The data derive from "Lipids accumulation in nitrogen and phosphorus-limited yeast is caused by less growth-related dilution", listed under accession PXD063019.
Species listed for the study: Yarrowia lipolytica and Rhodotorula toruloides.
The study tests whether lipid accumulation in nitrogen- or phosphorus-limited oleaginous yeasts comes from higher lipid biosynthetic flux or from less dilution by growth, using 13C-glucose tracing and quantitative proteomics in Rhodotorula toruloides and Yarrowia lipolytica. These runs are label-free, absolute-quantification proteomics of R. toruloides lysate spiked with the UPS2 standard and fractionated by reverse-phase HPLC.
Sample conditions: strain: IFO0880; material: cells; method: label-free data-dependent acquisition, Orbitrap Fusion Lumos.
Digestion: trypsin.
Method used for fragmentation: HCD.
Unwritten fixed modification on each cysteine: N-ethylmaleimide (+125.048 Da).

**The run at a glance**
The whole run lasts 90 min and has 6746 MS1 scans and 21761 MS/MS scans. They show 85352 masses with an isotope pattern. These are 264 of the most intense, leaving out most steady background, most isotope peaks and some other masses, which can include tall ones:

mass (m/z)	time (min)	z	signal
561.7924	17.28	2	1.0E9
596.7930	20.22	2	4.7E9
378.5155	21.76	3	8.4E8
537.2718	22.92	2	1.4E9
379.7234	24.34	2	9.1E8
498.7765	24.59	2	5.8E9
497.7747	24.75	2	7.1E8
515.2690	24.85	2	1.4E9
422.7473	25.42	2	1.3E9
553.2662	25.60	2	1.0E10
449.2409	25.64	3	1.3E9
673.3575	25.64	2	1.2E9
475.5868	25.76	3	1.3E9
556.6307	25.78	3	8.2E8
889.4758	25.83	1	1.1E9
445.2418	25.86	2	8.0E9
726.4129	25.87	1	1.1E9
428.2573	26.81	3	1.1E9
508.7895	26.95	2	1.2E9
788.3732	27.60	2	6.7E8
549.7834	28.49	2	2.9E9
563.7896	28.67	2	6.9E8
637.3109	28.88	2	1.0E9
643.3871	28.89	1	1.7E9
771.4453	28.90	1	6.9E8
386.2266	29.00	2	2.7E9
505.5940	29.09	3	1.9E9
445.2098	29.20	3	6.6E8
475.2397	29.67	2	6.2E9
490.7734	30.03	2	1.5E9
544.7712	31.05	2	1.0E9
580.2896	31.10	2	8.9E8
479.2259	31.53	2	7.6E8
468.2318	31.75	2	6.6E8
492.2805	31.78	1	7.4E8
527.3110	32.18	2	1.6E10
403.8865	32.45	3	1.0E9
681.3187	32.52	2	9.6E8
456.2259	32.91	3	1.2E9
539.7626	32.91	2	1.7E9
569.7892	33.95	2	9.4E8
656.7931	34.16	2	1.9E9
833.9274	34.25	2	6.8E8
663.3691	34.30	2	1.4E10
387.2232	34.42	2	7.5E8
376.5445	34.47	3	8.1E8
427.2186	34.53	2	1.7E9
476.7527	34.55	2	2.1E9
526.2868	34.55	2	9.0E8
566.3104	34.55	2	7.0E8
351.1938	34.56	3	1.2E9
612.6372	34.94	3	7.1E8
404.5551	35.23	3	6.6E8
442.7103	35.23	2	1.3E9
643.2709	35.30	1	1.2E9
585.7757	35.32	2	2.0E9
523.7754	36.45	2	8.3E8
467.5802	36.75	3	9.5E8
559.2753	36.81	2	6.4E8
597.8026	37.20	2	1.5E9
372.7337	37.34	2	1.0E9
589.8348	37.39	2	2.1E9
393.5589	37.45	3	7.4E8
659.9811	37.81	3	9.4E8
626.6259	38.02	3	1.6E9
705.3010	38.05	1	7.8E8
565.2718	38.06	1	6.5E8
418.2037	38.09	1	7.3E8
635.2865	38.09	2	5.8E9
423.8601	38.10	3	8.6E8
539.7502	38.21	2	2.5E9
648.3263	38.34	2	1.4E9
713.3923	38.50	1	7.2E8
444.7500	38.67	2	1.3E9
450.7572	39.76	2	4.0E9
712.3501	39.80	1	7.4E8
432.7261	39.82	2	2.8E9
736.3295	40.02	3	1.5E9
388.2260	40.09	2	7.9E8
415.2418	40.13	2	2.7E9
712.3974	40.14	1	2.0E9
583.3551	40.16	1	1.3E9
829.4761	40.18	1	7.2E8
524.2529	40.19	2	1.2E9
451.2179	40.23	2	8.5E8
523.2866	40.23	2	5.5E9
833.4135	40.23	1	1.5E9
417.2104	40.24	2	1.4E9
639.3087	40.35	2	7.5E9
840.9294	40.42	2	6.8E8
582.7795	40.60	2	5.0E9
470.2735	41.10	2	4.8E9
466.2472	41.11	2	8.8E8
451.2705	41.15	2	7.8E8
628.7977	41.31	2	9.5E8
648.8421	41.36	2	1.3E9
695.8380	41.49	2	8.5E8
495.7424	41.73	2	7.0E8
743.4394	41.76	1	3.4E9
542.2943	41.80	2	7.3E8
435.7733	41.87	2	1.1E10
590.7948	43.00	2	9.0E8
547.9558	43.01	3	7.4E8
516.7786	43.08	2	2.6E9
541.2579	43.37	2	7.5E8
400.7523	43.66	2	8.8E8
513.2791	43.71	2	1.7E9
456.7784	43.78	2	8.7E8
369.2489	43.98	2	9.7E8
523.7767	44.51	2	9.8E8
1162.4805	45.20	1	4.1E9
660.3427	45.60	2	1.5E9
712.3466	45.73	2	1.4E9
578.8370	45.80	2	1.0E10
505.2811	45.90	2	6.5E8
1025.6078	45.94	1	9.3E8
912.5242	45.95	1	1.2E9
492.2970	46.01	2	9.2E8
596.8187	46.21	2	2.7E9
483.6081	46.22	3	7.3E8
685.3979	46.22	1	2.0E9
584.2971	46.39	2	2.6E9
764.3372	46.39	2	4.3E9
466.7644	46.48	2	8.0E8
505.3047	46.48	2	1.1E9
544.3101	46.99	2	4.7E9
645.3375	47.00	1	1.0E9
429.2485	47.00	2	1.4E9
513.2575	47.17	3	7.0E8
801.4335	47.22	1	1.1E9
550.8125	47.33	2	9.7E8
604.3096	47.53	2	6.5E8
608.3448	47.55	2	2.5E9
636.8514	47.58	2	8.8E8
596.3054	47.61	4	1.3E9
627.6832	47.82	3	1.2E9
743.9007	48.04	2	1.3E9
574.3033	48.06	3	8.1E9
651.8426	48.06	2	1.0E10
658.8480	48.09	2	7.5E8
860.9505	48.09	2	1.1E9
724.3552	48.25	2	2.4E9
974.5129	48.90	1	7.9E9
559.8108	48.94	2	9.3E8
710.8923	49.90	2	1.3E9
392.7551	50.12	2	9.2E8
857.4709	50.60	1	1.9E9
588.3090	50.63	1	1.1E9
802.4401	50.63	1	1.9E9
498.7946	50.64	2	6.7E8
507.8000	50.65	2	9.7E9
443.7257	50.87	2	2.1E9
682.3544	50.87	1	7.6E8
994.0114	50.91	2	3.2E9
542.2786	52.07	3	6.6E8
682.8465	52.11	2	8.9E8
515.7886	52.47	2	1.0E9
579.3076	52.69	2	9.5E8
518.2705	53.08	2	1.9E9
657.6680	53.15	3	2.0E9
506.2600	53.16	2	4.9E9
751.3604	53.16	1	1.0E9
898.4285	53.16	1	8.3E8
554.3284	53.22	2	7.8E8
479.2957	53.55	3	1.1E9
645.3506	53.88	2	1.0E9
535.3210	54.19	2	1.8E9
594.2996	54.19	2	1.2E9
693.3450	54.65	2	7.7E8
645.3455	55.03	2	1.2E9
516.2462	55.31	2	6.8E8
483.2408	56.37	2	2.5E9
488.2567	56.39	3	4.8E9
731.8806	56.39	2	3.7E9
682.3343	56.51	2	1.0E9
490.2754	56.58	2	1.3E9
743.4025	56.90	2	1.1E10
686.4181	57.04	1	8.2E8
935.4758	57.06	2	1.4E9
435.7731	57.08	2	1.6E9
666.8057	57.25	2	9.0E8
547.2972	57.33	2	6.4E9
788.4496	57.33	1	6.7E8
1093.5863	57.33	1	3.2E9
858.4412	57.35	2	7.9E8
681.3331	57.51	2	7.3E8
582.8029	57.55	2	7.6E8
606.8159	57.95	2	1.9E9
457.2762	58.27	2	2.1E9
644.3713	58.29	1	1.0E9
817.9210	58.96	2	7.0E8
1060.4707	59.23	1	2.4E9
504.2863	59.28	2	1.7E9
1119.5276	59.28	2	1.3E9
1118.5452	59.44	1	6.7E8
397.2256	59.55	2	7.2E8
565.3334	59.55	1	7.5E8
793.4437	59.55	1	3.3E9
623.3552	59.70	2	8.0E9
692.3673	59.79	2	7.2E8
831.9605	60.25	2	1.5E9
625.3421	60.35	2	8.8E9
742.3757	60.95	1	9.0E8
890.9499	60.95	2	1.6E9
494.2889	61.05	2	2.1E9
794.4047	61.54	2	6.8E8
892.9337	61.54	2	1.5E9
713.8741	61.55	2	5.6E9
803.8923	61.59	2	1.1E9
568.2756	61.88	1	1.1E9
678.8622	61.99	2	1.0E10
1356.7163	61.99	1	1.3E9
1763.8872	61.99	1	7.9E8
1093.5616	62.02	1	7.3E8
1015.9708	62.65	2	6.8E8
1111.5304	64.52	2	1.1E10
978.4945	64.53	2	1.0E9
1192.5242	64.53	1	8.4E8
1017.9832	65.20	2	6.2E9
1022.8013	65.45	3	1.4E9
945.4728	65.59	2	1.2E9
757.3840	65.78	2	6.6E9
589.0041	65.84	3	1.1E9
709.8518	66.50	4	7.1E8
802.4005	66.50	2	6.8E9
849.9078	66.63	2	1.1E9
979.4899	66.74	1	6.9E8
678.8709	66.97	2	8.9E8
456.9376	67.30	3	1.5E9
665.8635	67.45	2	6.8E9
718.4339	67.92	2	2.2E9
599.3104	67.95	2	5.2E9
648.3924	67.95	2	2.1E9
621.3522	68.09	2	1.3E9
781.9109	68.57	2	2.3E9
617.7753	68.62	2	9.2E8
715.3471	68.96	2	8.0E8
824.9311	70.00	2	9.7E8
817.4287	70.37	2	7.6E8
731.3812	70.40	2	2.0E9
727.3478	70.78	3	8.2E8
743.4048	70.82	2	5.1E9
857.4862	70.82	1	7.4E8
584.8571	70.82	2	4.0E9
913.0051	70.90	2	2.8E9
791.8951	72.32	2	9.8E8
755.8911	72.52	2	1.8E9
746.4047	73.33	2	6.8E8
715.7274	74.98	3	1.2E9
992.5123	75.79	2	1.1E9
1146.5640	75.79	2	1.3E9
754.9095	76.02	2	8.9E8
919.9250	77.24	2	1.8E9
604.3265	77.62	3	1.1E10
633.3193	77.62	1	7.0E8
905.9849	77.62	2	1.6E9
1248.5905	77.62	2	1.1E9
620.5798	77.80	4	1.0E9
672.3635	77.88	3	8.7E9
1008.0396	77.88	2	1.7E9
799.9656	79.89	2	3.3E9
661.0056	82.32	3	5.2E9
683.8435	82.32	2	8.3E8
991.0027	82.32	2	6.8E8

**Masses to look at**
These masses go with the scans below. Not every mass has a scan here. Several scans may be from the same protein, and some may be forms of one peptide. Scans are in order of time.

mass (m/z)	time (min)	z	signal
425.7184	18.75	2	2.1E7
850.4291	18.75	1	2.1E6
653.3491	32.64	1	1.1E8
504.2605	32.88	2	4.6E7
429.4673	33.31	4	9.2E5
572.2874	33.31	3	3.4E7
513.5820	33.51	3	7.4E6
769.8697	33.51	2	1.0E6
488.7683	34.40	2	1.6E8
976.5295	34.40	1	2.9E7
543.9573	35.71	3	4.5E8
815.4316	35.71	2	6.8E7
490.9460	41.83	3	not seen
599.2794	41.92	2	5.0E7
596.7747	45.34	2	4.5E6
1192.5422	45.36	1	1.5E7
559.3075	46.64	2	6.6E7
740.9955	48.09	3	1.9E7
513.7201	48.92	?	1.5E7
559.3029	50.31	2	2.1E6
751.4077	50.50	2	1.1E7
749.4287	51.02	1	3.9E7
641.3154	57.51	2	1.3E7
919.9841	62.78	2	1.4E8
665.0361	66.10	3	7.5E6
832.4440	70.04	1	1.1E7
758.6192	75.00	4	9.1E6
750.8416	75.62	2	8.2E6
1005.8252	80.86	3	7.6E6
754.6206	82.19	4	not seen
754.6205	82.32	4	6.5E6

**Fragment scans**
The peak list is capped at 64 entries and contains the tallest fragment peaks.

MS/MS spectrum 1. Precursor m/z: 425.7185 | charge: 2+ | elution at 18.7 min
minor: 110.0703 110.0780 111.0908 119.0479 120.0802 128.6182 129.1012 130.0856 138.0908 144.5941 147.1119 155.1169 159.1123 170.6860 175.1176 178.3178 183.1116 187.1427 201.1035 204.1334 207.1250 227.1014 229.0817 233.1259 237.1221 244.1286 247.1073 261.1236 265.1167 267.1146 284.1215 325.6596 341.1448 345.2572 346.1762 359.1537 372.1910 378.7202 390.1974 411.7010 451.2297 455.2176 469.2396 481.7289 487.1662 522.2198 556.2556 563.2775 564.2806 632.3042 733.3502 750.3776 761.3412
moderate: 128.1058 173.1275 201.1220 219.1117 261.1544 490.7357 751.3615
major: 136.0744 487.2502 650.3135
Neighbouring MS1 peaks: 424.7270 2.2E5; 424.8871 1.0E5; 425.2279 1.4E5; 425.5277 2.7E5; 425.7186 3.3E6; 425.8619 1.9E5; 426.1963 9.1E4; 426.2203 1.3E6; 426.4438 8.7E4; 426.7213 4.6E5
Call: VTYPEGGK, probability 99%
From: BY PROTMAP: gi|472580335|gb|EMS18145.1| nucleosome assembly protein 1-like 1 [Rhodosporidium toruloides NP11] gi|647398398|emb|CDR42257.1| RHTO0S06e11760g2_1 [Rhodosporidium toruloides] (FGENESH: predicted gene_3.653, A0A0K3CGQ9)
Interpreted peaks:
487.2502	y5
650.3135	y6
136.0744	imm Y
751.3615	y7
173.1275	a2
201.1220	b2
261.1544	y3
632.3042	y6-H2O
237.1221	internal TY-CO
325.6596	y6++
469.2396	y5-H2O
390.1974	y4
244.1286	y5++
183.1116	b2-H2O
346.1762	b3-H2O
227.1014	internal PE
129.1012	y1-H2O
284.1215	internal PEG
261.1236	internal YP
372.1910	y4-H2O
147.1119	y1
341.1448	internal PEGG
233.1259	internal YP-CO
733.3502	y7-H2O
204.1334	y2
265.1167	internal TY
247.1073	internal TY-H2O
130.0856	y1-NH3

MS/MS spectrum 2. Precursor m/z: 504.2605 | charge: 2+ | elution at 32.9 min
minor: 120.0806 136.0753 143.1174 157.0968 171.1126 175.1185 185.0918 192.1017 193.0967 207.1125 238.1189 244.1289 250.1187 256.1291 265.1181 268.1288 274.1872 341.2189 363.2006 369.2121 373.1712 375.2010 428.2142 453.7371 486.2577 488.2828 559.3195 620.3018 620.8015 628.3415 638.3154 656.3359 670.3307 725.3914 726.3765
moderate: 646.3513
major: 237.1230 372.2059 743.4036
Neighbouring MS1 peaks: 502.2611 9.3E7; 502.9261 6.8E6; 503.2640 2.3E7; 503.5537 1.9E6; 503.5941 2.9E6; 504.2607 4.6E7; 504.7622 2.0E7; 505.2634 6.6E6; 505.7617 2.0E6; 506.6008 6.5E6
Call: TYPSALAER, probability 99%
From: Nonsense-mediated mRNA decay protein (Rt10032_c02g0863, A0A511KA65)
Interpreted peaks:
743.4036	y7
372.2059	y7++
237.1230	a2
646.3513	y6
559.3195	y5
265.1181	b2
488.2828	y4
185.0918	internal PS
136.0753	imm Y
175.1185	y1
375.2010	y3
157.0968	internal PS-CO
256.1291	internal PSA
238.1189	internal PSA-H2O
453.7371	y8++
363.2006	y7-H2O++
725.3914	y7-H2O
726.3765	y7-NH3
628.3415	y6-H2O
369.2121	internal PSAL

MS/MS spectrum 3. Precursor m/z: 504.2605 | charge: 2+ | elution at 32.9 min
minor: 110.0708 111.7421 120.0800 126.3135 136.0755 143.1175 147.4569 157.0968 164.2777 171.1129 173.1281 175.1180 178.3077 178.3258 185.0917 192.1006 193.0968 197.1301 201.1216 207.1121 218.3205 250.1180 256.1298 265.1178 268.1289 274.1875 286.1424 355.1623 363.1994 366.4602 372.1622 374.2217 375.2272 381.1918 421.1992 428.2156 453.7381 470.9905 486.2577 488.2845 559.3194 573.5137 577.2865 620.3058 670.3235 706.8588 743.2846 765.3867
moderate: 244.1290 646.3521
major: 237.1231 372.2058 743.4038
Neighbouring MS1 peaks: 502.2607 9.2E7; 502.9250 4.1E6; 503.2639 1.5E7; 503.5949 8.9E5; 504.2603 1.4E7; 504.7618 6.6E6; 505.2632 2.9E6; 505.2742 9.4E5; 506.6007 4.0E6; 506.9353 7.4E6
Same precursor as scan 2 and at about the same time. Shared peaks include scan 2's b2, y1, y4, y5, y6, y7, y7++ and y8++.
Call: TYPSALAER, probability 99%
From: Nonsense-mediated mRNA decay protein (Rt10032_c02g0863, A0A511KA65)
Interpreted peaks:
372.2058	y7++
743.4038	y7
237.1231	a2
646.3521	y6
559.3194	y5
265.1178	b2
185.0917	internal PS
136.0755	imm Y
488.2845	y4
175.1180	y1
256.1298	internal PSA
157.0968	internal PS-CO
453.7381	y8++
363.1994	y7-H2O++

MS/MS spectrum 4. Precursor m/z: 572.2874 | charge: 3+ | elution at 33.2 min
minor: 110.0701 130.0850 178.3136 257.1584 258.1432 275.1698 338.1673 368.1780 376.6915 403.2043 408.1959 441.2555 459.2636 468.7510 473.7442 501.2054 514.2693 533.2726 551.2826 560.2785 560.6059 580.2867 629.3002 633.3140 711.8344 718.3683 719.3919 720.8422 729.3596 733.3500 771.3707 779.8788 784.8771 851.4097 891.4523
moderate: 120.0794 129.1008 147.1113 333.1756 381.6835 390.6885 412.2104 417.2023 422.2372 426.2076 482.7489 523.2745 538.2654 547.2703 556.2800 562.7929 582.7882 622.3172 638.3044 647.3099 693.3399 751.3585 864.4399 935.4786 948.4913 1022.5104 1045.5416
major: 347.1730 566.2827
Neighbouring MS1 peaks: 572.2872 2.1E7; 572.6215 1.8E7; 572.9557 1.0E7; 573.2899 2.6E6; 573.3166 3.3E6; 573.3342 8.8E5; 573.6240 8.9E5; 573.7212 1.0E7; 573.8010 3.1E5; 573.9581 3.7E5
Call: GVQRDHSALEAEFQK, probability 99%
From: BY PROTMAP: gi|472580335|gb|EMS18145.1| nucleosome assembly protein 1-like 1 [Rhodosporidium toruloides NP11] gi|647398398|emb|CDR42257.1| RHTO0S06e11760g2_1 [Rhodosporidium toruloides] (FGENESH: predicted gene_3.653, A0A0K3CGQ9)
Interpreted peaks:
566.2827	precursor-H2O+++
347.1730	b6++
647.3099	b12++
426.2076	b8++
864.4399	y7
417.2023	b8-H2O++
547.2703	b10++
751.3585	y6
390.6885	b7++
582.7882	b11++
129.1008	a2
381.6835	b7-H2O++
1022.5104	y9
622.3172	y5
482.7489	b9++
935.4786	y8
556.2800	b5
638.3044	b12-H2O++
693.3399	b6
147.1113	y1
422.2372	y3
120.0794	imm F
538.2654	b5-H2O
258.1432	y2-NH3
779.8788	y13++
338.1673	b6-H2O++
533.2726	y4-H2O
580.2867	y10++
130.0850	y1-NH3
473.7442	b9-H2O++
771.3707	y13-NH3++
784.8771	b14++
275.1698	y2
257.1584	a3
110.0701	imm H
720.8422	b13++
851.4097	b8
711.8344	b13-H2O++
551.2826	y4
733.3500	y6-H2O
441.2555	b4

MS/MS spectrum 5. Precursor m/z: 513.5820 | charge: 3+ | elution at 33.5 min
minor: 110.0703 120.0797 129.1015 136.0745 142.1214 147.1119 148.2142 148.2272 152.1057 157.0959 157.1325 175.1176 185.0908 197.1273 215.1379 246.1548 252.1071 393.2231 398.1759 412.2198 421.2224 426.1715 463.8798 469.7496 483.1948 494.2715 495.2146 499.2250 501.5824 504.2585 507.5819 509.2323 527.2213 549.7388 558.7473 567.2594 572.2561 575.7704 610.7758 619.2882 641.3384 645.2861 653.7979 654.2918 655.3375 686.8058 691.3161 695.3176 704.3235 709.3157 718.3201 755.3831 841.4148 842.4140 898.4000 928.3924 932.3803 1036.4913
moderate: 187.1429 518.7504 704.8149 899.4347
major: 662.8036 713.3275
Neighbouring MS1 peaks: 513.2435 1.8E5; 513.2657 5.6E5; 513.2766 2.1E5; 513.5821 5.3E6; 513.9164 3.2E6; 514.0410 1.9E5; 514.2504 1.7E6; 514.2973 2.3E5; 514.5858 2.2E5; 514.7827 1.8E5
Call: ITSSNHGSNFTFAR, probability 99%
From: D-lactate dehydrogenase (cytochrome) (AAT19DRAFT_13328, A0A2T0AE67)
Interpreted peaks:
713.3275	y13++
662.8036	y12++
899.4347	y8
187.1429	a2
704.8149	y13-NH3++
518.7504	y9++
654.2918	y12-NH3++
704.3235	y13-H2O++
619.2882	y11++
215.1379	b2
653.7979	y12-H2O++
842.4140	y7
494.2715	y4
575.7704	y10++
1036.4913	y9
393.2231	y3
110.0703	imm H
755.3831	y6
610.7758	y11-NH3++
175.1176	y1
120.0797	imm F
641.3384	y5
426.1715	internal SSNH
507.5819	precursor-H2O+++
567.2594	y10-NH3++
246.1548	y2
197.1273	b2-H2O
898.4000	b9
252.1071	internal NH

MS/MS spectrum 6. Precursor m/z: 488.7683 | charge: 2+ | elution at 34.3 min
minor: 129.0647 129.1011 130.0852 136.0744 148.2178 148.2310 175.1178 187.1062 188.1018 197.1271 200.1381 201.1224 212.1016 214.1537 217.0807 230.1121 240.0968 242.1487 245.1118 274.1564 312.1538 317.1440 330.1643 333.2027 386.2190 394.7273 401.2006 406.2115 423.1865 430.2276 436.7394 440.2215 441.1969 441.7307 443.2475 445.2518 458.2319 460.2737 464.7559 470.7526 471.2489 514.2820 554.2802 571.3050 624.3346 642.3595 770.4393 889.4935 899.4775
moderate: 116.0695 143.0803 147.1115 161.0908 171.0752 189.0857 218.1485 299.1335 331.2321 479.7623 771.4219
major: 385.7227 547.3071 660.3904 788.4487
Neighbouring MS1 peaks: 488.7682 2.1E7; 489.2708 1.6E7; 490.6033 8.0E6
Call: STQLSELAK, probability 99%
From: Protein of short-chain dehydrogenase/reductase SDR family (AAT19DRAFT_13993, A0A2T0AAD4)
Interpreted peaks:
660.3904	y6
788.4487	y7
547.3071	y5
385.7227	y7-H2O++
771.4219	y7-NH3
479.7623	precursor-H2O++
189.0857	b2
161.0908	a2
171.0752	b2-H2O
218.1485	y2
299.1335	b3-H2O
331.2321	y3
147.1115	y1
460.2737	y4
770.4393	y7-H2O
317.1440	b3
394.7273	y7++
330.1643	internal LSE
230.1121	internal TQ
129.1011	y1-H2O
445.2518	y8++
436.7394	y8-NH3++
130.0852	y1-NH3
312.1538	internal LSE-H2O
212.1016	internal TQ-H2O
401.2006	internal SELA
217.0807	internal SE
430.2276	b4
242.1487	internal QL
214.1537	internal QL-CO
200.1381	y2-H2O
443.2475	y4-NH3
889.4935	y8
201.1224	y2-NH3
274.1564	y5++

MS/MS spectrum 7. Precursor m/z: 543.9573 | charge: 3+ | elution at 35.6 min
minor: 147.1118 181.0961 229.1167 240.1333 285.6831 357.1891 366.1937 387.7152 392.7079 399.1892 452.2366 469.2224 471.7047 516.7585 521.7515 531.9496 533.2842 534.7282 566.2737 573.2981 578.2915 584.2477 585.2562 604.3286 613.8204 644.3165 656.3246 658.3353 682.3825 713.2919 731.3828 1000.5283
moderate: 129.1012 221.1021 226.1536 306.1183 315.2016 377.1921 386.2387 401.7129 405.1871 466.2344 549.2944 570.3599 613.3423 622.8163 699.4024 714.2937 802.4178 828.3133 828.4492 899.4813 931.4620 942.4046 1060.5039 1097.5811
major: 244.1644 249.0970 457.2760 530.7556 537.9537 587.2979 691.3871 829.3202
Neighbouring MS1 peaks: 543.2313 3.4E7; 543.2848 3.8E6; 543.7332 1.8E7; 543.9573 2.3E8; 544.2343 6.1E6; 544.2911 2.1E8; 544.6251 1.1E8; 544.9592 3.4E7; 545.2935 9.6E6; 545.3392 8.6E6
Call: [-17.0265]-QHGVKPTAEELAAAPK, probability 99%
From: BY PROTMAP: gi|472580335|gb|EMS18145.1| nucleosome assembly protein 1-like 1 [Rhodosporidium toruloides NP11] gi|647398398|emb|CDR42257.1| RHTO0S06e11760g2_1 [Rhodosporidium toruloides] (FGENESH: predicted gene_3.653, A0A0K3CGQ9)
Interpreted peaks:
244.1644	y2
530.7556	b10++
537.9537	precursor-H2O+++
249.0970	b2
457.2760	y5
691.3871	y14++
587.2979	b11++
699.4024	y7
570.3599	y6
1060.5039	b10
622.8163	b12++
129.1012	y1-H2O
1097.5811	y11
221.1021	a2
405.1871	b4
613.3423	y12++
386.2387	y4
828.4492	y8
466.2344	b9++
377.1921	a4
315.2016	y3
401.7129	b8++
306.1183	b3
899.4813	y9
549.2944	y11++
226.1536	y2-H2O
931.4620	b9
802.4178	b8
521.7515	b10-H2O++
578.2915	b11-H2O++
392.7079	b8-H2O++
240.1333	internal AAP
658.3353	b13++
357.1891	b7-H2O++
147.1118	y1
533.2842	b5
1000.5283	y10
682.3825	y7-NH3
731.3828	b7
399.1892	internal PTAE
366.1937	b7++
285.6831	y6++

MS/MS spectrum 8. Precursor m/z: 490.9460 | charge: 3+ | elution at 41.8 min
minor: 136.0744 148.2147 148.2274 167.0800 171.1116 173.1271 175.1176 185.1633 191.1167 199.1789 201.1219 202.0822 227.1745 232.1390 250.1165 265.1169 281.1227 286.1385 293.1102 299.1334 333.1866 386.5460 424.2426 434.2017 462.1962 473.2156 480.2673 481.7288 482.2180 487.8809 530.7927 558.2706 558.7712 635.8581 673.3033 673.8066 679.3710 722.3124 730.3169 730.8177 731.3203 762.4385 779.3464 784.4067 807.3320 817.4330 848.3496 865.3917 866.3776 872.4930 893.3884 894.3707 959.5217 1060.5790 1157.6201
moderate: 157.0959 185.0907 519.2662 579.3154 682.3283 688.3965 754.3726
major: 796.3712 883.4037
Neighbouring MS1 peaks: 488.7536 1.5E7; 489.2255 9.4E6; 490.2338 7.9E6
Call: ISLPTSSGPQSLRK, probability 90%
From: BY PROTMAP: gi|342320947|gb|EGU12885.1| Proteophosphoglycan ppg4 [Rhodotorula glutinis ATCC 204091] (FGENESH: predicted gene_5.328, A0A0K3CED0)
Interpreted peaks:
579.3154	y11++
386.5460	y11+++
959.5217	y9
679.3710	y13++
201.1219	b2
635.8581	y12++
173.1271	a2
530.7927	y10++
1060.5790	y10
480.2673	y9++
872.4930	y8
1157.6201	y11
424.2426	y12+++

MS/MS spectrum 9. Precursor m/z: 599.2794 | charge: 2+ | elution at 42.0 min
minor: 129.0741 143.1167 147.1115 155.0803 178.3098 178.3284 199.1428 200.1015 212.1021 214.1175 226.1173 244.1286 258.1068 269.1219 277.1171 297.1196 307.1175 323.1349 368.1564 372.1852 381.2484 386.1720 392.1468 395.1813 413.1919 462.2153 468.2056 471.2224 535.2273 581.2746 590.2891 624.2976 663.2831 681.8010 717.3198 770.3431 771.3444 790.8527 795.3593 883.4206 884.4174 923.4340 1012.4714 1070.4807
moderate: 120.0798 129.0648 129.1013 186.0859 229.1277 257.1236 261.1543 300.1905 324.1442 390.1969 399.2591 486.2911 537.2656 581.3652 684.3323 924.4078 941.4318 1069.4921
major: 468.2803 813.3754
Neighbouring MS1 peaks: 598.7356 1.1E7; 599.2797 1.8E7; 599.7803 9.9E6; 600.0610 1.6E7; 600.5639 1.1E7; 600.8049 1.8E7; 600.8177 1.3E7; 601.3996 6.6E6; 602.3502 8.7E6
Call: GAGAQEFFENK, probability 99%
From: BY PROTMAP: gi|472580335|gb|EMS18145.1| nucleosome assembly protein 1-like 1 [Rhodosporidium toruloides NP11] gi|647398398|emb|CDR42257.1| RHTO0S06e11760g2_1 [Rhodosporidium toruloides] (FGENESH: predicted gene_3.653, A0A0K3CGQ9)
Interpreted peaks:
813.3754	y6
941.4318	y7
684.3323	y5
186.0859	b3
924.4078	y7-NH3
537.2656	y4
1069.4921	y9
261.1543	y2
229.1277	a4
129.0648	b2
129.1013	y1-H2O
390.1969	y3
257.1236	b4
120.0798	imm F
372.1852	y3-H2O
462.2153	y7-H2O++
147.1115	y1
795.3593	y6-H2O
1012.4714	y8
277.1171	internal EF
368.1564	b5-NH3
471.2224	y7++
258.1068	internal QE
244.1286	y2-NH3
200.1015	internal AQ

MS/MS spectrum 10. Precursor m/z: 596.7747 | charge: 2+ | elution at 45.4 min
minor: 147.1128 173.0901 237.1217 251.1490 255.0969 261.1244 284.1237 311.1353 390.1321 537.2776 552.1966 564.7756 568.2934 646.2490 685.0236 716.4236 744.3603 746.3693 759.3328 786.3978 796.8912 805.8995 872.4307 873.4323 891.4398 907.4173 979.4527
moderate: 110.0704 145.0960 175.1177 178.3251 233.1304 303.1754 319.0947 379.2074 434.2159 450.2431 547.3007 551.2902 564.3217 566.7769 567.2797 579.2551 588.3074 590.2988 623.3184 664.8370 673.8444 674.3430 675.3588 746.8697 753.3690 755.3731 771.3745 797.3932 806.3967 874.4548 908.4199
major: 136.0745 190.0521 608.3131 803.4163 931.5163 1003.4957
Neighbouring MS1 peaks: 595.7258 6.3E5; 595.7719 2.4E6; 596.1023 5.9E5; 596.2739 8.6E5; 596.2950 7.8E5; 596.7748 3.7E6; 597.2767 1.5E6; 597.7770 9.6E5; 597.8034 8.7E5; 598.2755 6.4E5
Call: [+42.0106]-M[+15.9949]EAQQLMQR, probability 99%
From: PRA1 family protein (AAT19DRAFT_13506, A0A2T0AES1)
Interpreted peaks:
1003.4957	y8
190.0521	b1
803.4163	y6
675.3588	y5
319.0947	b2
175.1177	y1
874.4548	y7
434.2159	y3
547.3007	y4
303.1754	y2
390.1321	b3
759.3328	b6
564.7756	precursor-CH4SO++
646.2490	b5
786.3978	y6-NH3
255.0969	b2-CH4SO
Probably co-isolated: TASQAHPRPADITYTYGTAGFR, charge 4, m/z 596.04; its peaks: b2 173.0901, y3 379.2074, y4 450.2431, y5 551.2902, y6 608.3131, y7 771.3745

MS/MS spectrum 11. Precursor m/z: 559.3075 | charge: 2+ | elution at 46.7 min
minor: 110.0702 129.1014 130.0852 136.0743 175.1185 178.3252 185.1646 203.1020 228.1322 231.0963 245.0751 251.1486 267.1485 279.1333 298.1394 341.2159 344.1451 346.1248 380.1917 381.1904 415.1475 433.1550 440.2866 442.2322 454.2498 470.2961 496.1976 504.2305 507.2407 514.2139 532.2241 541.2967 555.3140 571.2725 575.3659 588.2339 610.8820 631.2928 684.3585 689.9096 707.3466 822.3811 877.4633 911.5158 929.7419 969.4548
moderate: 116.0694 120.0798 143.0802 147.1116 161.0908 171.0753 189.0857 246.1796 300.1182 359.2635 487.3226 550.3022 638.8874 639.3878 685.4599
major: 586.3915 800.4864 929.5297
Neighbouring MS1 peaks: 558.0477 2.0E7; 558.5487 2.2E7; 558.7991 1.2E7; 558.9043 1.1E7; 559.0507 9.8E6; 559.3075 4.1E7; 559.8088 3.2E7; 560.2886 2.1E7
Call: STEDVVQIVK, probability 99%
From: D-lactate dehydrogenase (cytochrome) (AAT19DRAFT_13328, A0A2T0AE67)
Interpreted peaks:
929.5297	y8
800.4864	y7
586.3915	y5
189.0857	b2
161.0908	a2
171.0753	b2-H2O
487.3226	y4
685.4599	y6
550.3022	precursor-H2O++
147.1116	y1
300.1182	b3-H2O
359.2635	y3
246.1796	y2
433.1550	b4
911.5158	y8-H2O
228.1322	internal VQ
470.2961	y4-NH3
130.0852	y1-NH3
344.1451	internal EDV
231.0963	internal TE
514.2139	b5-H2O
532.2241	b5
245.0751	internal ED
341.2159	internal VQI
442.2322	internal DVVQ
631.2928	b6
504.2305	a5
415.1475	b4-H2O
440.2866	internal VVQI
203.1020	internal TE-CO
129.1014	y1-H2O
346.1248	internal TED

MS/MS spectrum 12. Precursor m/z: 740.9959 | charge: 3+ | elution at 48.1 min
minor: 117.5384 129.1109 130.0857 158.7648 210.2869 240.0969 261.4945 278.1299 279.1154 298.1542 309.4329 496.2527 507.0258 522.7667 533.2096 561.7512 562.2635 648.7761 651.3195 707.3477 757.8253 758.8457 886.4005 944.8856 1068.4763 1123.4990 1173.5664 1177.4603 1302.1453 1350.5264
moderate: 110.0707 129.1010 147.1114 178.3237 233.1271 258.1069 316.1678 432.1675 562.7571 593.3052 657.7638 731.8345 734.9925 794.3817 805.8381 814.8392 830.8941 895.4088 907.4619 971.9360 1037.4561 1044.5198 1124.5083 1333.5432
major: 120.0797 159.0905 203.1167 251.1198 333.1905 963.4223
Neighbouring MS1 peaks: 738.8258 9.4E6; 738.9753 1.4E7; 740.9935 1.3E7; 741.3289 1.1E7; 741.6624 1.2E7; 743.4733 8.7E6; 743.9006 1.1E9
Call: FM[+15.9949]HEGSSQQEHLSNPYWK, probability 90%; FMH[+15.9949]EGSSQQEHLSNPYWK, probability 5%
The doubt is over which residue is modified.
From: ABM domain-containing protein (FGENESH: predicted gene_8.362, A0A0K3CN90)
Interpreted peaks under the best match:
333.1905	y2
120.0797	imm F
159.0905	imm W
895.4088	y15++
814.8392	b14++
593.3052	y4
1037.4561	y17++
794.3817	y6
1044.5198	y8
907.4619	y7
147.1114	y1
830.8941	y14++
432.1675	b3
805.8381	b14-H2O++
734.9925	precursor-H2O+++
258.1069	internal QE
657.7638	b11++
110.0707	imm H
129.1010	y1-H2O
316.1678	y2-NH3
886.4005	y15-H2O++
944.8856	b16++
757.8253	b13++
1177.4603	b10
130.0857	y1-NH3
1173.5664	y9
522.7667	y8++
651.3195	y10++
240.0969	internal QE-H2O
496.2527	y3
707.3477	y5

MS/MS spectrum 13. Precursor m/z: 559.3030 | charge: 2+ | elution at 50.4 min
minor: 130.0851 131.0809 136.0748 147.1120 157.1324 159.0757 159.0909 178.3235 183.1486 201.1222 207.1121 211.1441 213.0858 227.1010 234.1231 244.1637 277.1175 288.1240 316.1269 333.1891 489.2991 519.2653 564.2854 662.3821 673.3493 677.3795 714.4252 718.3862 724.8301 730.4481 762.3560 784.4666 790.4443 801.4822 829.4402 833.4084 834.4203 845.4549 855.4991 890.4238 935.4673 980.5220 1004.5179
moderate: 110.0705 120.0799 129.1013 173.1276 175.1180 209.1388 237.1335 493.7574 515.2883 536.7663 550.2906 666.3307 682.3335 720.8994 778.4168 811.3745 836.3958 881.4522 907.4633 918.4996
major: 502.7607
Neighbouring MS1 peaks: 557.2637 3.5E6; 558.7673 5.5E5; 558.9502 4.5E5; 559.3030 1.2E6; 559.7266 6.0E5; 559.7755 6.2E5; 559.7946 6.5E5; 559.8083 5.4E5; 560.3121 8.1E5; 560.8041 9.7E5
Call: LPETLNQFR, probability 99%
From: PRA1 family protein (AAT19DRAFT_13506, A0A2T0AES1)
Interpreted peaks:
502.7607	y8++
120.0799	imm F
907.4633	y7
778.4168	y6
550.2906	precursor-H2O++
175.1180	y1
493.7574	y8-H2O++
1004.5179	y8
677.3795	y5
211.1441	b2
183.1486	a2
890.4238	y7-NH3
564.2854	y4

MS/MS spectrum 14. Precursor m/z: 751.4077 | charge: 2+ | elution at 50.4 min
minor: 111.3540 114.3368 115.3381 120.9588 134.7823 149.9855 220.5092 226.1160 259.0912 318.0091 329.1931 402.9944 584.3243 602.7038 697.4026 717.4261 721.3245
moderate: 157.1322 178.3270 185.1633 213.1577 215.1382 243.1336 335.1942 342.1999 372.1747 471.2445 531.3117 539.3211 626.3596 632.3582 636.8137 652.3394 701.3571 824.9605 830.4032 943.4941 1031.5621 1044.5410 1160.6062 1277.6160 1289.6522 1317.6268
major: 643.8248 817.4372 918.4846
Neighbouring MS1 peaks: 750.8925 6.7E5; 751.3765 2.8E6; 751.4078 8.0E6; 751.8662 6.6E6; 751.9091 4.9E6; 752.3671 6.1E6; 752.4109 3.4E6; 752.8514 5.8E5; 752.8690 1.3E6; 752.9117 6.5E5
Call: VLEQ[+0.9840]LTGQTPVTSK, probability 99%
From: Ribosomal protein L5 domain-containing protein (AAT19DRAFT_16754, A0A2T0A4C1)
Interpreted peaks:
918.4846	y9
817.4372	y8
531.3117	y5
1289.6522	y12
185.1633	a2
1031.5621	y10
213.1577	b2
1160.6062	y11
335.1942	y3
471.2445	b4
243.1336	internal LE
342.1999	b3
632.3582	y6
636.8137	y12-NH3++
215.1382	internal LT
372.1747	internal LEQ[+0.9840]
259.0912	internal EQ[+0.9840]
584.3243	b5

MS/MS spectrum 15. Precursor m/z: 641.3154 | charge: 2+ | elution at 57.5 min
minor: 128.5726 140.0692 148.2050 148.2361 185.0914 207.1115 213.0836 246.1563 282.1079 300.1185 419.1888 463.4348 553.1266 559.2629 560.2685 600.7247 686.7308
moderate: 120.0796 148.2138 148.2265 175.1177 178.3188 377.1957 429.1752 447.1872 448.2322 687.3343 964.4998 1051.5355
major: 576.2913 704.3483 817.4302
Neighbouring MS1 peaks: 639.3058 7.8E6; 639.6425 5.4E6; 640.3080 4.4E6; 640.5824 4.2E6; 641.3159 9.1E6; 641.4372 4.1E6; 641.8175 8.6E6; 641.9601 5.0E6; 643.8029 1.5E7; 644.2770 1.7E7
Call: ETSFLQQAMAR, probability 99%
From: RHTO0S01e04874g1_1 (RHTO0S_01e04874g, A0A061AEW4)
Interpreted peaks:
704.3483	y6
817.4302	y7
576.2913	y5
1051.5355	y9
964.4998	y8
120.0796	imm F
448.2322	y4
447.1872	b4-H2O
377.1957	y3
175.1177	y1
300.1185	b3-H2O
560.2685	b5-H2O
559.2629	y5-NH3
213.0836	b2-H2O
246.1563	y2

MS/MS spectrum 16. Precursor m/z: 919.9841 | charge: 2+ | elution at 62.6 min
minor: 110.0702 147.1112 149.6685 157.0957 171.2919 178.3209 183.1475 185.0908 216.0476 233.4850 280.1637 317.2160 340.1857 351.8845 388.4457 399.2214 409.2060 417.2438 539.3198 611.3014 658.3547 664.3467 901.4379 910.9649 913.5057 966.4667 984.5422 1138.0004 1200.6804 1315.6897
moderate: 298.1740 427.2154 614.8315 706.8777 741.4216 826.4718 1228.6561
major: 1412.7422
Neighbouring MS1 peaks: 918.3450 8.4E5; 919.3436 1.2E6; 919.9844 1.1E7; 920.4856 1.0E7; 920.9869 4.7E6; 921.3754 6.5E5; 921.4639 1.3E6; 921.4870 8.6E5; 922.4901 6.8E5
Call: SPLEPSPFASPAAVAAAQK, probability 99%
From: Nonsense-mediated mRNA decay protein (Rt10032_c02g0863, A0A511KA65)
Interpreted peaks:
1412.7422	y15
427.2154	b4
1228.6561	y13
826.4718	y9
298.1740	b3
706.8777	y15++
614.8315	y13++
913.5057	y10
1315.6897	y14
185.0908	b2
399.2214	a4
340.1857	internal PLE
280.1637	b3-H2O
157.0957	a2
984.5422	y11
910.9649	precursor-H2O++
611.3014	b6
409.2060	b4-H2O
417.2438	y4
658.3547	y14++
147.1112	y1

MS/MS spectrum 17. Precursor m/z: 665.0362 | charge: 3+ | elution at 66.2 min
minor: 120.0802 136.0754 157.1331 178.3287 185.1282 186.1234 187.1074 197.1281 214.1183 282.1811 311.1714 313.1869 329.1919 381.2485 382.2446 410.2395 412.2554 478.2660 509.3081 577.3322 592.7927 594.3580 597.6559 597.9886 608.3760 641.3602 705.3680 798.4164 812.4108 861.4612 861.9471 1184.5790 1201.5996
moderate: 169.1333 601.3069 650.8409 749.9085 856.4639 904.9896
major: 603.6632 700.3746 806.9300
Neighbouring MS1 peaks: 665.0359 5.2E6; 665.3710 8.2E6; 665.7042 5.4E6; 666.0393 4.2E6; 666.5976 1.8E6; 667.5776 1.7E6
Call: ALPVNVVVPQTFNERPGR, probability 90%
From: 40S ribosomal protein S17 (AAT19DRAFT_13224, A0A2T0ADX7)
Interpreted peaks:
806.9300	y14++
700.3746	y12++
603.6632	y16+++
904.9896	y16++
601.3069	y10++
650.8409	y11++
749.9085	y13++
169.1333	internal PV-CO
856.4639	y15++
311.1714	internal PVN
197.1281	internal PV
410.2395	internal PVNV
157.1331	a2
1201.5996	y10
509.3081	internal PVNVV
185.1282	b2
798.4164	y14-NH3++
313.1869	internal VNV
608.3760	internal PVNVVV
592.7927	y10-NH3++
282.1811	b3
641.3602	y17+++
1184.5790	y10-NH3
594.3580	b6
214.1183	internal VN
329.1919	y3
186.1234	internal VN-CO
412.2554	internal VNVV
381.2485	b4
478.2660	b5-NH3
120.0802	imm F
577.3322	b6-NH3

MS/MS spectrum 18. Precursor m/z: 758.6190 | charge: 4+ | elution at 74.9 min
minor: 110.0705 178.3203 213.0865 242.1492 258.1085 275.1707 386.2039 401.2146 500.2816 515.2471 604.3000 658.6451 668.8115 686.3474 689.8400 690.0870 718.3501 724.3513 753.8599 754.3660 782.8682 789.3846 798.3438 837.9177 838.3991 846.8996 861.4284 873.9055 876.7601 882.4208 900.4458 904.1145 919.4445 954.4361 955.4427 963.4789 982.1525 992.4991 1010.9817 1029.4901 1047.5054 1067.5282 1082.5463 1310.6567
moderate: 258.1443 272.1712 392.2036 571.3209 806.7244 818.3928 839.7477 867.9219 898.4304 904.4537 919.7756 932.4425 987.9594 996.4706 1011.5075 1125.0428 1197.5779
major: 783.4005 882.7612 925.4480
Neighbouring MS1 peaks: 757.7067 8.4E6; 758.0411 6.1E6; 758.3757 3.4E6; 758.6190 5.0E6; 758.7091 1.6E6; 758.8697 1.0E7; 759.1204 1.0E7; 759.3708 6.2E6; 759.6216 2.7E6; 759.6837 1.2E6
Call: SGLQEVM[+15.9949]MRPPDLNHLDALDPDAVEPR, probability 50%; SGLQEVMM[+15.9949]RPPDLNHLDALDPDAVEPR, probability 45%
The doubt is over which residue is modified.
From: Small ribosomal subunit protein mS29 (AAT19DRAFT_16410, A0A2T0A3E7)
Interpreted peaks under the best match:
783.4005	y7
882.7612	y23+++
925.4480	y24+++
392.2036	y7++
898.4304	y8
1197.5779	y11
272.1712	y2
571.3209	y5
839.7477	y22+++
1125.0428	b20++
806.7244	y21+++
258.1443	b3
1011.5075	y9
686.3474	y6
1082.5463	y10
992.4991	y18++
500.2816	y4
386.2039	b4
515.2471	b5
1310.6567	y12
242.1492	internal LQ
110.0705	imm H
401.2146	y3
754.3660	precursor-NH3++++
837.9177	y15++
258.1085	internal QE
213.0865	internal PD
1067.5282	b19++
982.1525	y26+++
1010.9817	b18++

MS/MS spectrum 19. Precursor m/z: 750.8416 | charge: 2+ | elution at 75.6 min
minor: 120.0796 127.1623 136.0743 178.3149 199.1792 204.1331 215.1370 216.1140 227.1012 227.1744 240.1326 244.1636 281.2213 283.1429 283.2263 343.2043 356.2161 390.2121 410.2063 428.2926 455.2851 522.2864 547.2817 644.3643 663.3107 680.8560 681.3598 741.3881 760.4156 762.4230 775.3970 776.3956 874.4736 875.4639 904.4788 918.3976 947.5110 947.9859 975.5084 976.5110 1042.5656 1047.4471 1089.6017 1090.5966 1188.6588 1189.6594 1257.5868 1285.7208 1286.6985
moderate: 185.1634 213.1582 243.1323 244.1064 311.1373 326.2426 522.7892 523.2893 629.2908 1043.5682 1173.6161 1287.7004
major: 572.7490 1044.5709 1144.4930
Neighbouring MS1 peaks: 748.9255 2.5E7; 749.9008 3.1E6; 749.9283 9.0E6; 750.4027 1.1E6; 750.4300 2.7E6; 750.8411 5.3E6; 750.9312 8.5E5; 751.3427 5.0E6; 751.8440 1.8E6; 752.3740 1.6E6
Call: GWLPEDCLATDR, probability 90%
From: D-lactate dehydrogenase (cytochrome) (AAT19DRAFT_13328, A0A2T0AE67)
Interpreted peaks:
1144.4930	y9
572.7490	y9++
244.1064	b2
629.2908	y10++
918.3976	y7
1257.5868	y10
216.1140	a2
1047.4471	y8
Probably co-isolated: YFVLTVIDAGSGQK, charge 2, m/z 749.40; its peaks: b2 311.1373, b3 410.2063, b4 523.2893, y6 547.2817, y8 775.3970, y10 975.5084

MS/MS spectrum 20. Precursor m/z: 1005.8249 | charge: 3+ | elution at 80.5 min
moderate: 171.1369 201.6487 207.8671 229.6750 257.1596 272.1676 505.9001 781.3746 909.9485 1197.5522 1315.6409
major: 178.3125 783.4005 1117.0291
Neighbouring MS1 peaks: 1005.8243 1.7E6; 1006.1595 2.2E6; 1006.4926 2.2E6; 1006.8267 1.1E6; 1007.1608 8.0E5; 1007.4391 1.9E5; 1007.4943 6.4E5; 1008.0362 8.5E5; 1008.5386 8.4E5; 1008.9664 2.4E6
Call: SGLQEVMMRPPDLNHLDALDPDAVEPR, probability 60%; anything else, probability 40%
From: Small ribosomal subunit protein mS29 (AAT19DRAFT_16410, A0A2T0A3E7), if the peptide is right
Interpreted peaks:
1117.0291	b20++
783.4005	y7
1197.5522	y11
1315.6409	y23++
272.1676	y2
909.9485	b16++
781.3746	y14++

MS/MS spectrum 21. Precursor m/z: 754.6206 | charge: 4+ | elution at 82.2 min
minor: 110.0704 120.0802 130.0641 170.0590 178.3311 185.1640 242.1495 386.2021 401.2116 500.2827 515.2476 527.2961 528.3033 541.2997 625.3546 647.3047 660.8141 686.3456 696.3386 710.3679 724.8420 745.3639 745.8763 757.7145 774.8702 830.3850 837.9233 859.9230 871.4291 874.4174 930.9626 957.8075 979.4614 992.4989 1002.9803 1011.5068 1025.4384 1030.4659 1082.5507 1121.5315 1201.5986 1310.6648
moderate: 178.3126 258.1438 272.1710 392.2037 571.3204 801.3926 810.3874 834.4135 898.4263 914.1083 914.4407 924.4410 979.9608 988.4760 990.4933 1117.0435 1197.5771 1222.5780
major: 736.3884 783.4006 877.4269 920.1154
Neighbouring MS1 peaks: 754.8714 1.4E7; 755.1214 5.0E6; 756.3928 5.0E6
Call: SGLQEVMMRPPDLNHLDALDPDAVEPR, probability 99%
From: Small ribosomal subunit protein mS29 (AAT19DRAFT_16410, A0A2T0A3E7)
Interpreted peaks:
877.4269	y23+++
920.1154	y24+++
783.4006	y7
834.4135	y22+++
801.3926	y21+++
1197.5771	y11
1117.0435	b20++
272.1710	y2
898.4263	y8
392.2037	y7++
258.1438	b3
571.3204	y5
992.4989	y18++
957.8075	y25+++
515.2476	b5
1082.5507	y10
110.0704	imm H
745.3639	b7
686.3456	y6
242.1495	internal LQ
1201.5986	y21++
1002.9803	b18++
386.2021	b4
500.2827	y4
1310.6648	y12
401.2116	y3
1011.5068	y9
837.9233	y15++
757.7145	y20+++

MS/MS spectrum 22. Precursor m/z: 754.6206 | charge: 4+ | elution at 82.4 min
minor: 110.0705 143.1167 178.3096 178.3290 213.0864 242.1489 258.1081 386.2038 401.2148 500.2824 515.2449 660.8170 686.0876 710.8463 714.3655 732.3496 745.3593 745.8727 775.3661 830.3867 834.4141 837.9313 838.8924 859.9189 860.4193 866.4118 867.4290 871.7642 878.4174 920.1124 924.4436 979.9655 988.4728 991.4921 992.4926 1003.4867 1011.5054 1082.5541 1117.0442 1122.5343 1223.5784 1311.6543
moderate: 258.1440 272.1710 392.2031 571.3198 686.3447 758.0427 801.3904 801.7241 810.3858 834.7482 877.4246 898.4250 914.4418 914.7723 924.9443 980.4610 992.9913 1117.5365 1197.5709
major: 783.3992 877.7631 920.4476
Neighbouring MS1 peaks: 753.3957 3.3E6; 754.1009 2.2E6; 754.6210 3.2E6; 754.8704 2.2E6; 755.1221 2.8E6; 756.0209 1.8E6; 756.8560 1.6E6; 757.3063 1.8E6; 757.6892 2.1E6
The same precursor as scan 21 and at about the same time. Recurring here: scan 21's y10, y11, y15++, y18++, y21+++, y22+++, y23+++ and y24+++.
Call: SGLQEVMMRPPDLNHLDALDPDAVEPR, probability 99%
From: Small ribosomal subunit protein mS29 (AAT19DRAFT_16410, A0A2T0A3E7)
Interpreted peaks:
783.3992	y7
272.1710	y2
392.2031	y7++
801.7241	y21+++ 13C
1197.5709	y11
258.1440	b3
571.3198	y5
898.4250	y8
1117.5365	b20++ 13C
801.3904	y21+++
686.3447	y6
877.4246	y23+++
992.9913	y18++ 13C
834.4141	y22+++
745.3593	b7
500.2824	y4
110.0705	imm H
1082.5541	y10
386.2038	b4
1011.5054	y9
992.4926	y18++
515.2449	b5
1117.0442	b20++
920.1124	y24+++
401.2148	y3
837.9313	y15++

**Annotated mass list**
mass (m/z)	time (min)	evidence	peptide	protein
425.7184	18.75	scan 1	VTYPEGGK	BY PROTMAP: gi|472580335|gb|EMS18145.1| nucleosome assembly protein 1-like 1 [Rhodosporidium toruloides NP11] gi|647398398|emb|CDR42257.1| RHTO0S06e11760g2_1 [Rhodosporidium toruloides] (A0A0K3CGQ9)
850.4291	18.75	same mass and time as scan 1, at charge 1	VTYPEGGK	BY PROTMAP: gi|472580335|gb|EMS18145.1| nucleosome assembly protein 1-like 1 [Rhodosporidium toruloides NP11] gi|647398398|emb|CDR42257.1| RHTO0S06e11760g2_1 [Rhodosporidium toruloides] (A0A0K3CGQ9)
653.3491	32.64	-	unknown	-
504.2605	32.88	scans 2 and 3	TYPSALAER	Nonsense-mediated mRNA decay protein (A0A511KA65)
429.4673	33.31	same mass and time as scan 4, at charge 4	GVQRDHSALEAEFQK	BY PROTMAP: gi|472580335|gb|EMS18145.1| nucleosome assembly protein 1-like 1 [Rhodosporidium toruloides NP11] gi|647398398|emb|CDR42257.1| RHTO0S06e11760g2_1 [Rhodosporidium toruloides] (A0A0K3CGQ9)
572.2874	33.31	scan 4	GVQRDHSALEAEFQK	BY PROTMAP: gi|472580335|gb|EMS18145.1| nucleosome assembly protein 1-like 1 [Rhodosporidium toruloides NP11] gi|647398398|emb|CDR42257.1| RHTO0S06e11760g2_1 [Rhodosporidium toruloides] (A0A0K3CGQ9)
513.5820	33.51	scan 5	ITSSNHGSNFTFAR	D-lactate dehydrogenase (cytochrome) (A0A2T0AE67)
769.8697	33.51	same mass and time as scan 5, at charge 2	ITSSNHGSNFTFAR	D-lactate dehydrogenase (cytochrome) (A0A2T0AE67)
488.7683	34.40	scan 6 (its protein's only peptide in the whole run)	STQLSELAK	Protein of short-chain dehydrogenase/reductase SDR family (A0A2T0AAD4) (rests on one peptide)
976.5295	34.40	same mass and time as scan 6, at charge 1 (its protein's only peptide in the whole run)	STQLSELAK	Protein of short-chain dehydrogenase/reductase SDR family (A0A2T0AAD4) (rests on one peptide)
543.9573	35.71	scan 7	[-17.0265]-QHGVKPTAEELAAAPK	BY PROTMAP: gi|472580335|gb|EMS18145.1| nucleosome assembly protein 1-like 1 [Rhodosporidium toruloides NP11] gi|647398398|emb|CDR42257.1| RHTO0S06e11760g2_1 [Rhodosporidium toruloides] (A0A0K3CGQ9)
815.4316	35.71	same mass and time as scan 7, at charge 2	[-17.0265]-QHGVKPTAEELAAAPK	BY PROTMAP: gi|472580335|gb|EMS18145.1| nucleosome assembly protein 1-like 1 [Rhodosporidium toruloides NP11] gi|647398398|emb|CDR42257.1| RHTO0S06e11760g2_1 [Rhodosporidium toruloides] (A0A0K3CGQ9)
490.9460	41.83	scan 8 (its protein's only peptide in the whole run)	ISLPTSSGPQSLRK	BY PROTMAP: gi|342320947|gb|EGU12885.1| Proteophosphoglycan ppg4 [Rhodotorula glutinis ATCC 204091] (A0A0K3CED0) (rests on one peptide)
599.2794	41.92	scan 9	GAGAQEFFENK	BY PROTMAP: gi|472580335|gb|EMS18145.1| nucleosome assembly protein 1-like 1 [Rhodosporidium toruloides NP11] gi|647398398|emb|CDR42257.1| RHTO0S06e11760g2_1 [Rhodosporidium toruloides] (A0A0K3CGQ9)
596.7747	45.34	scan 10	[+42.0106]-M[+15.9949]EAQQLMQR	PRA1 family protein (A0A2T0AES1)
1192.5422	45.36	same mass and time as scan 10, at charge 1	[+42.0106]-M[+15.9949]EAQQLMQR	PRA1 family protein (A0A2T0AES1)
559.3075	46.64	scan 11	STEDVVQIVK	D-lactate dehydrogenase (cytochrome) (A0A2T0AE67)
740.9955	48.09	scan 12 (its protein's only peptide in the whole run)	FM[+15.9949]HEGSSQQEHLSNPYWK (site uncertain)	ABM domain-containing protein (A0A0K3CN90) (rests on one peptide)
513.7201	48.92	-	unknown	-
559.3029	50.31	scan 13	LPETLNQFR	PRA1 family protein (A0A2T0AES1)
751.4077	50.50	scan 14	VLEQ[+0.9840]LTGQTPVTSK	Ribosomal protein L5 domain-containing protein (A0A2T0A4C1)
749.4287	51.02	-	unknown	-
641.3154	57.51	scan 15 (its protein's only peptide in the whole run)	ETSFLQQAMAR	RHTO0S01e04874g1_1 (A0A061AEW4) (rests on one peptide)
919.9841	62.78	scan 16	SPLEPSPFASPAAVAAAQK	Nonsense-mediated mRNA decay protein (A0A511KA65)
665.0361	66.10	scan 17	ALPVNVVVPQTFNERPGR	40S ribosomal protein S17 (A0A2T0ADX7)
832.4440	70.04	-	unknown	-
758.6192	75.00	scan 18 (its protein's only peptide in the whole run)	SGLQEVM[+15.9949]MRPPDLNHLDALDPDAVEPR (site uncertain)	Small ribosomal subunit protein mS29 (A0A2T0A3E7) (rests on one peptide)
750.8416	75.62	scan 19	GWLPEDCLATDR	D-lactate dehydrogenase (cytochrome) (A0A2T0AE67)
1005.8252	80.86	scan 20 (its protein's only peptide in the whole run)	SGLQEVMMRPPDLNHLDALDPDAVEPR (uncertain)	Small ribosomal subunit protein mS29 (A0A2T0A3E7), if the peptide is right (rests on one peptide)
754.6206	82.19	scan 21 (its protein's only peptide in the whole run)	SGLQEVMMRPPDLNHLDALDPDAVEPR	Small ribosomal subunit protein mS29 (A0A2T0A3E7) (rests on one peptide)
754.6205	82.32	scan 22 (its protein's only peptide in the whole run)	SGLQEVMMRPPDLNHLDALDPDAVEPR	Small ribosomal subunit protein mS29 (A0A2T0A3E7) (rests on one peptide)

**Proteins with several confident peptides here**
- Scans 1, 4, 7 and 9: 4 peptides of BY PROTMAP: gi|472580335|gb|EMS18145.1| nucleosome assembly protein 1-like 1 [Rhodosporidium toruloides NP11] gi|647398398|emb|CDR42257.1| RHTO0S06e11760g2_1 [Rhodosporidium toruloides] (FGENESH: predicted gene_3.653, A0A0K3CGQ9). These scans cover residues 107-121, 187-202, 238-245 and 255-265 of its 436 residues.
- Scans 2, 3 and 16: 2 peptides of Nonsense-mediated mRNA decay protein (Rt10032_c02g0863, A0A511KA65). These scans cover residues 73-91 and 920-928 of its 1078 residues.
- Scans 5, 11 and 19: 3 peptides of D-lactate dehydrogenase (cytochrome) (AAT19DRAFT_13328, A0A2T0AE67). These scans cover residues 109-120, 148-157 and 424-437 of its 593 residues.
- Scans 10 and 13: 2 peptides of PRA1 family protein (AAT19DRAFT_13506, A0A2T0AES1). These scans cover residues 1-18 of its 166 residues.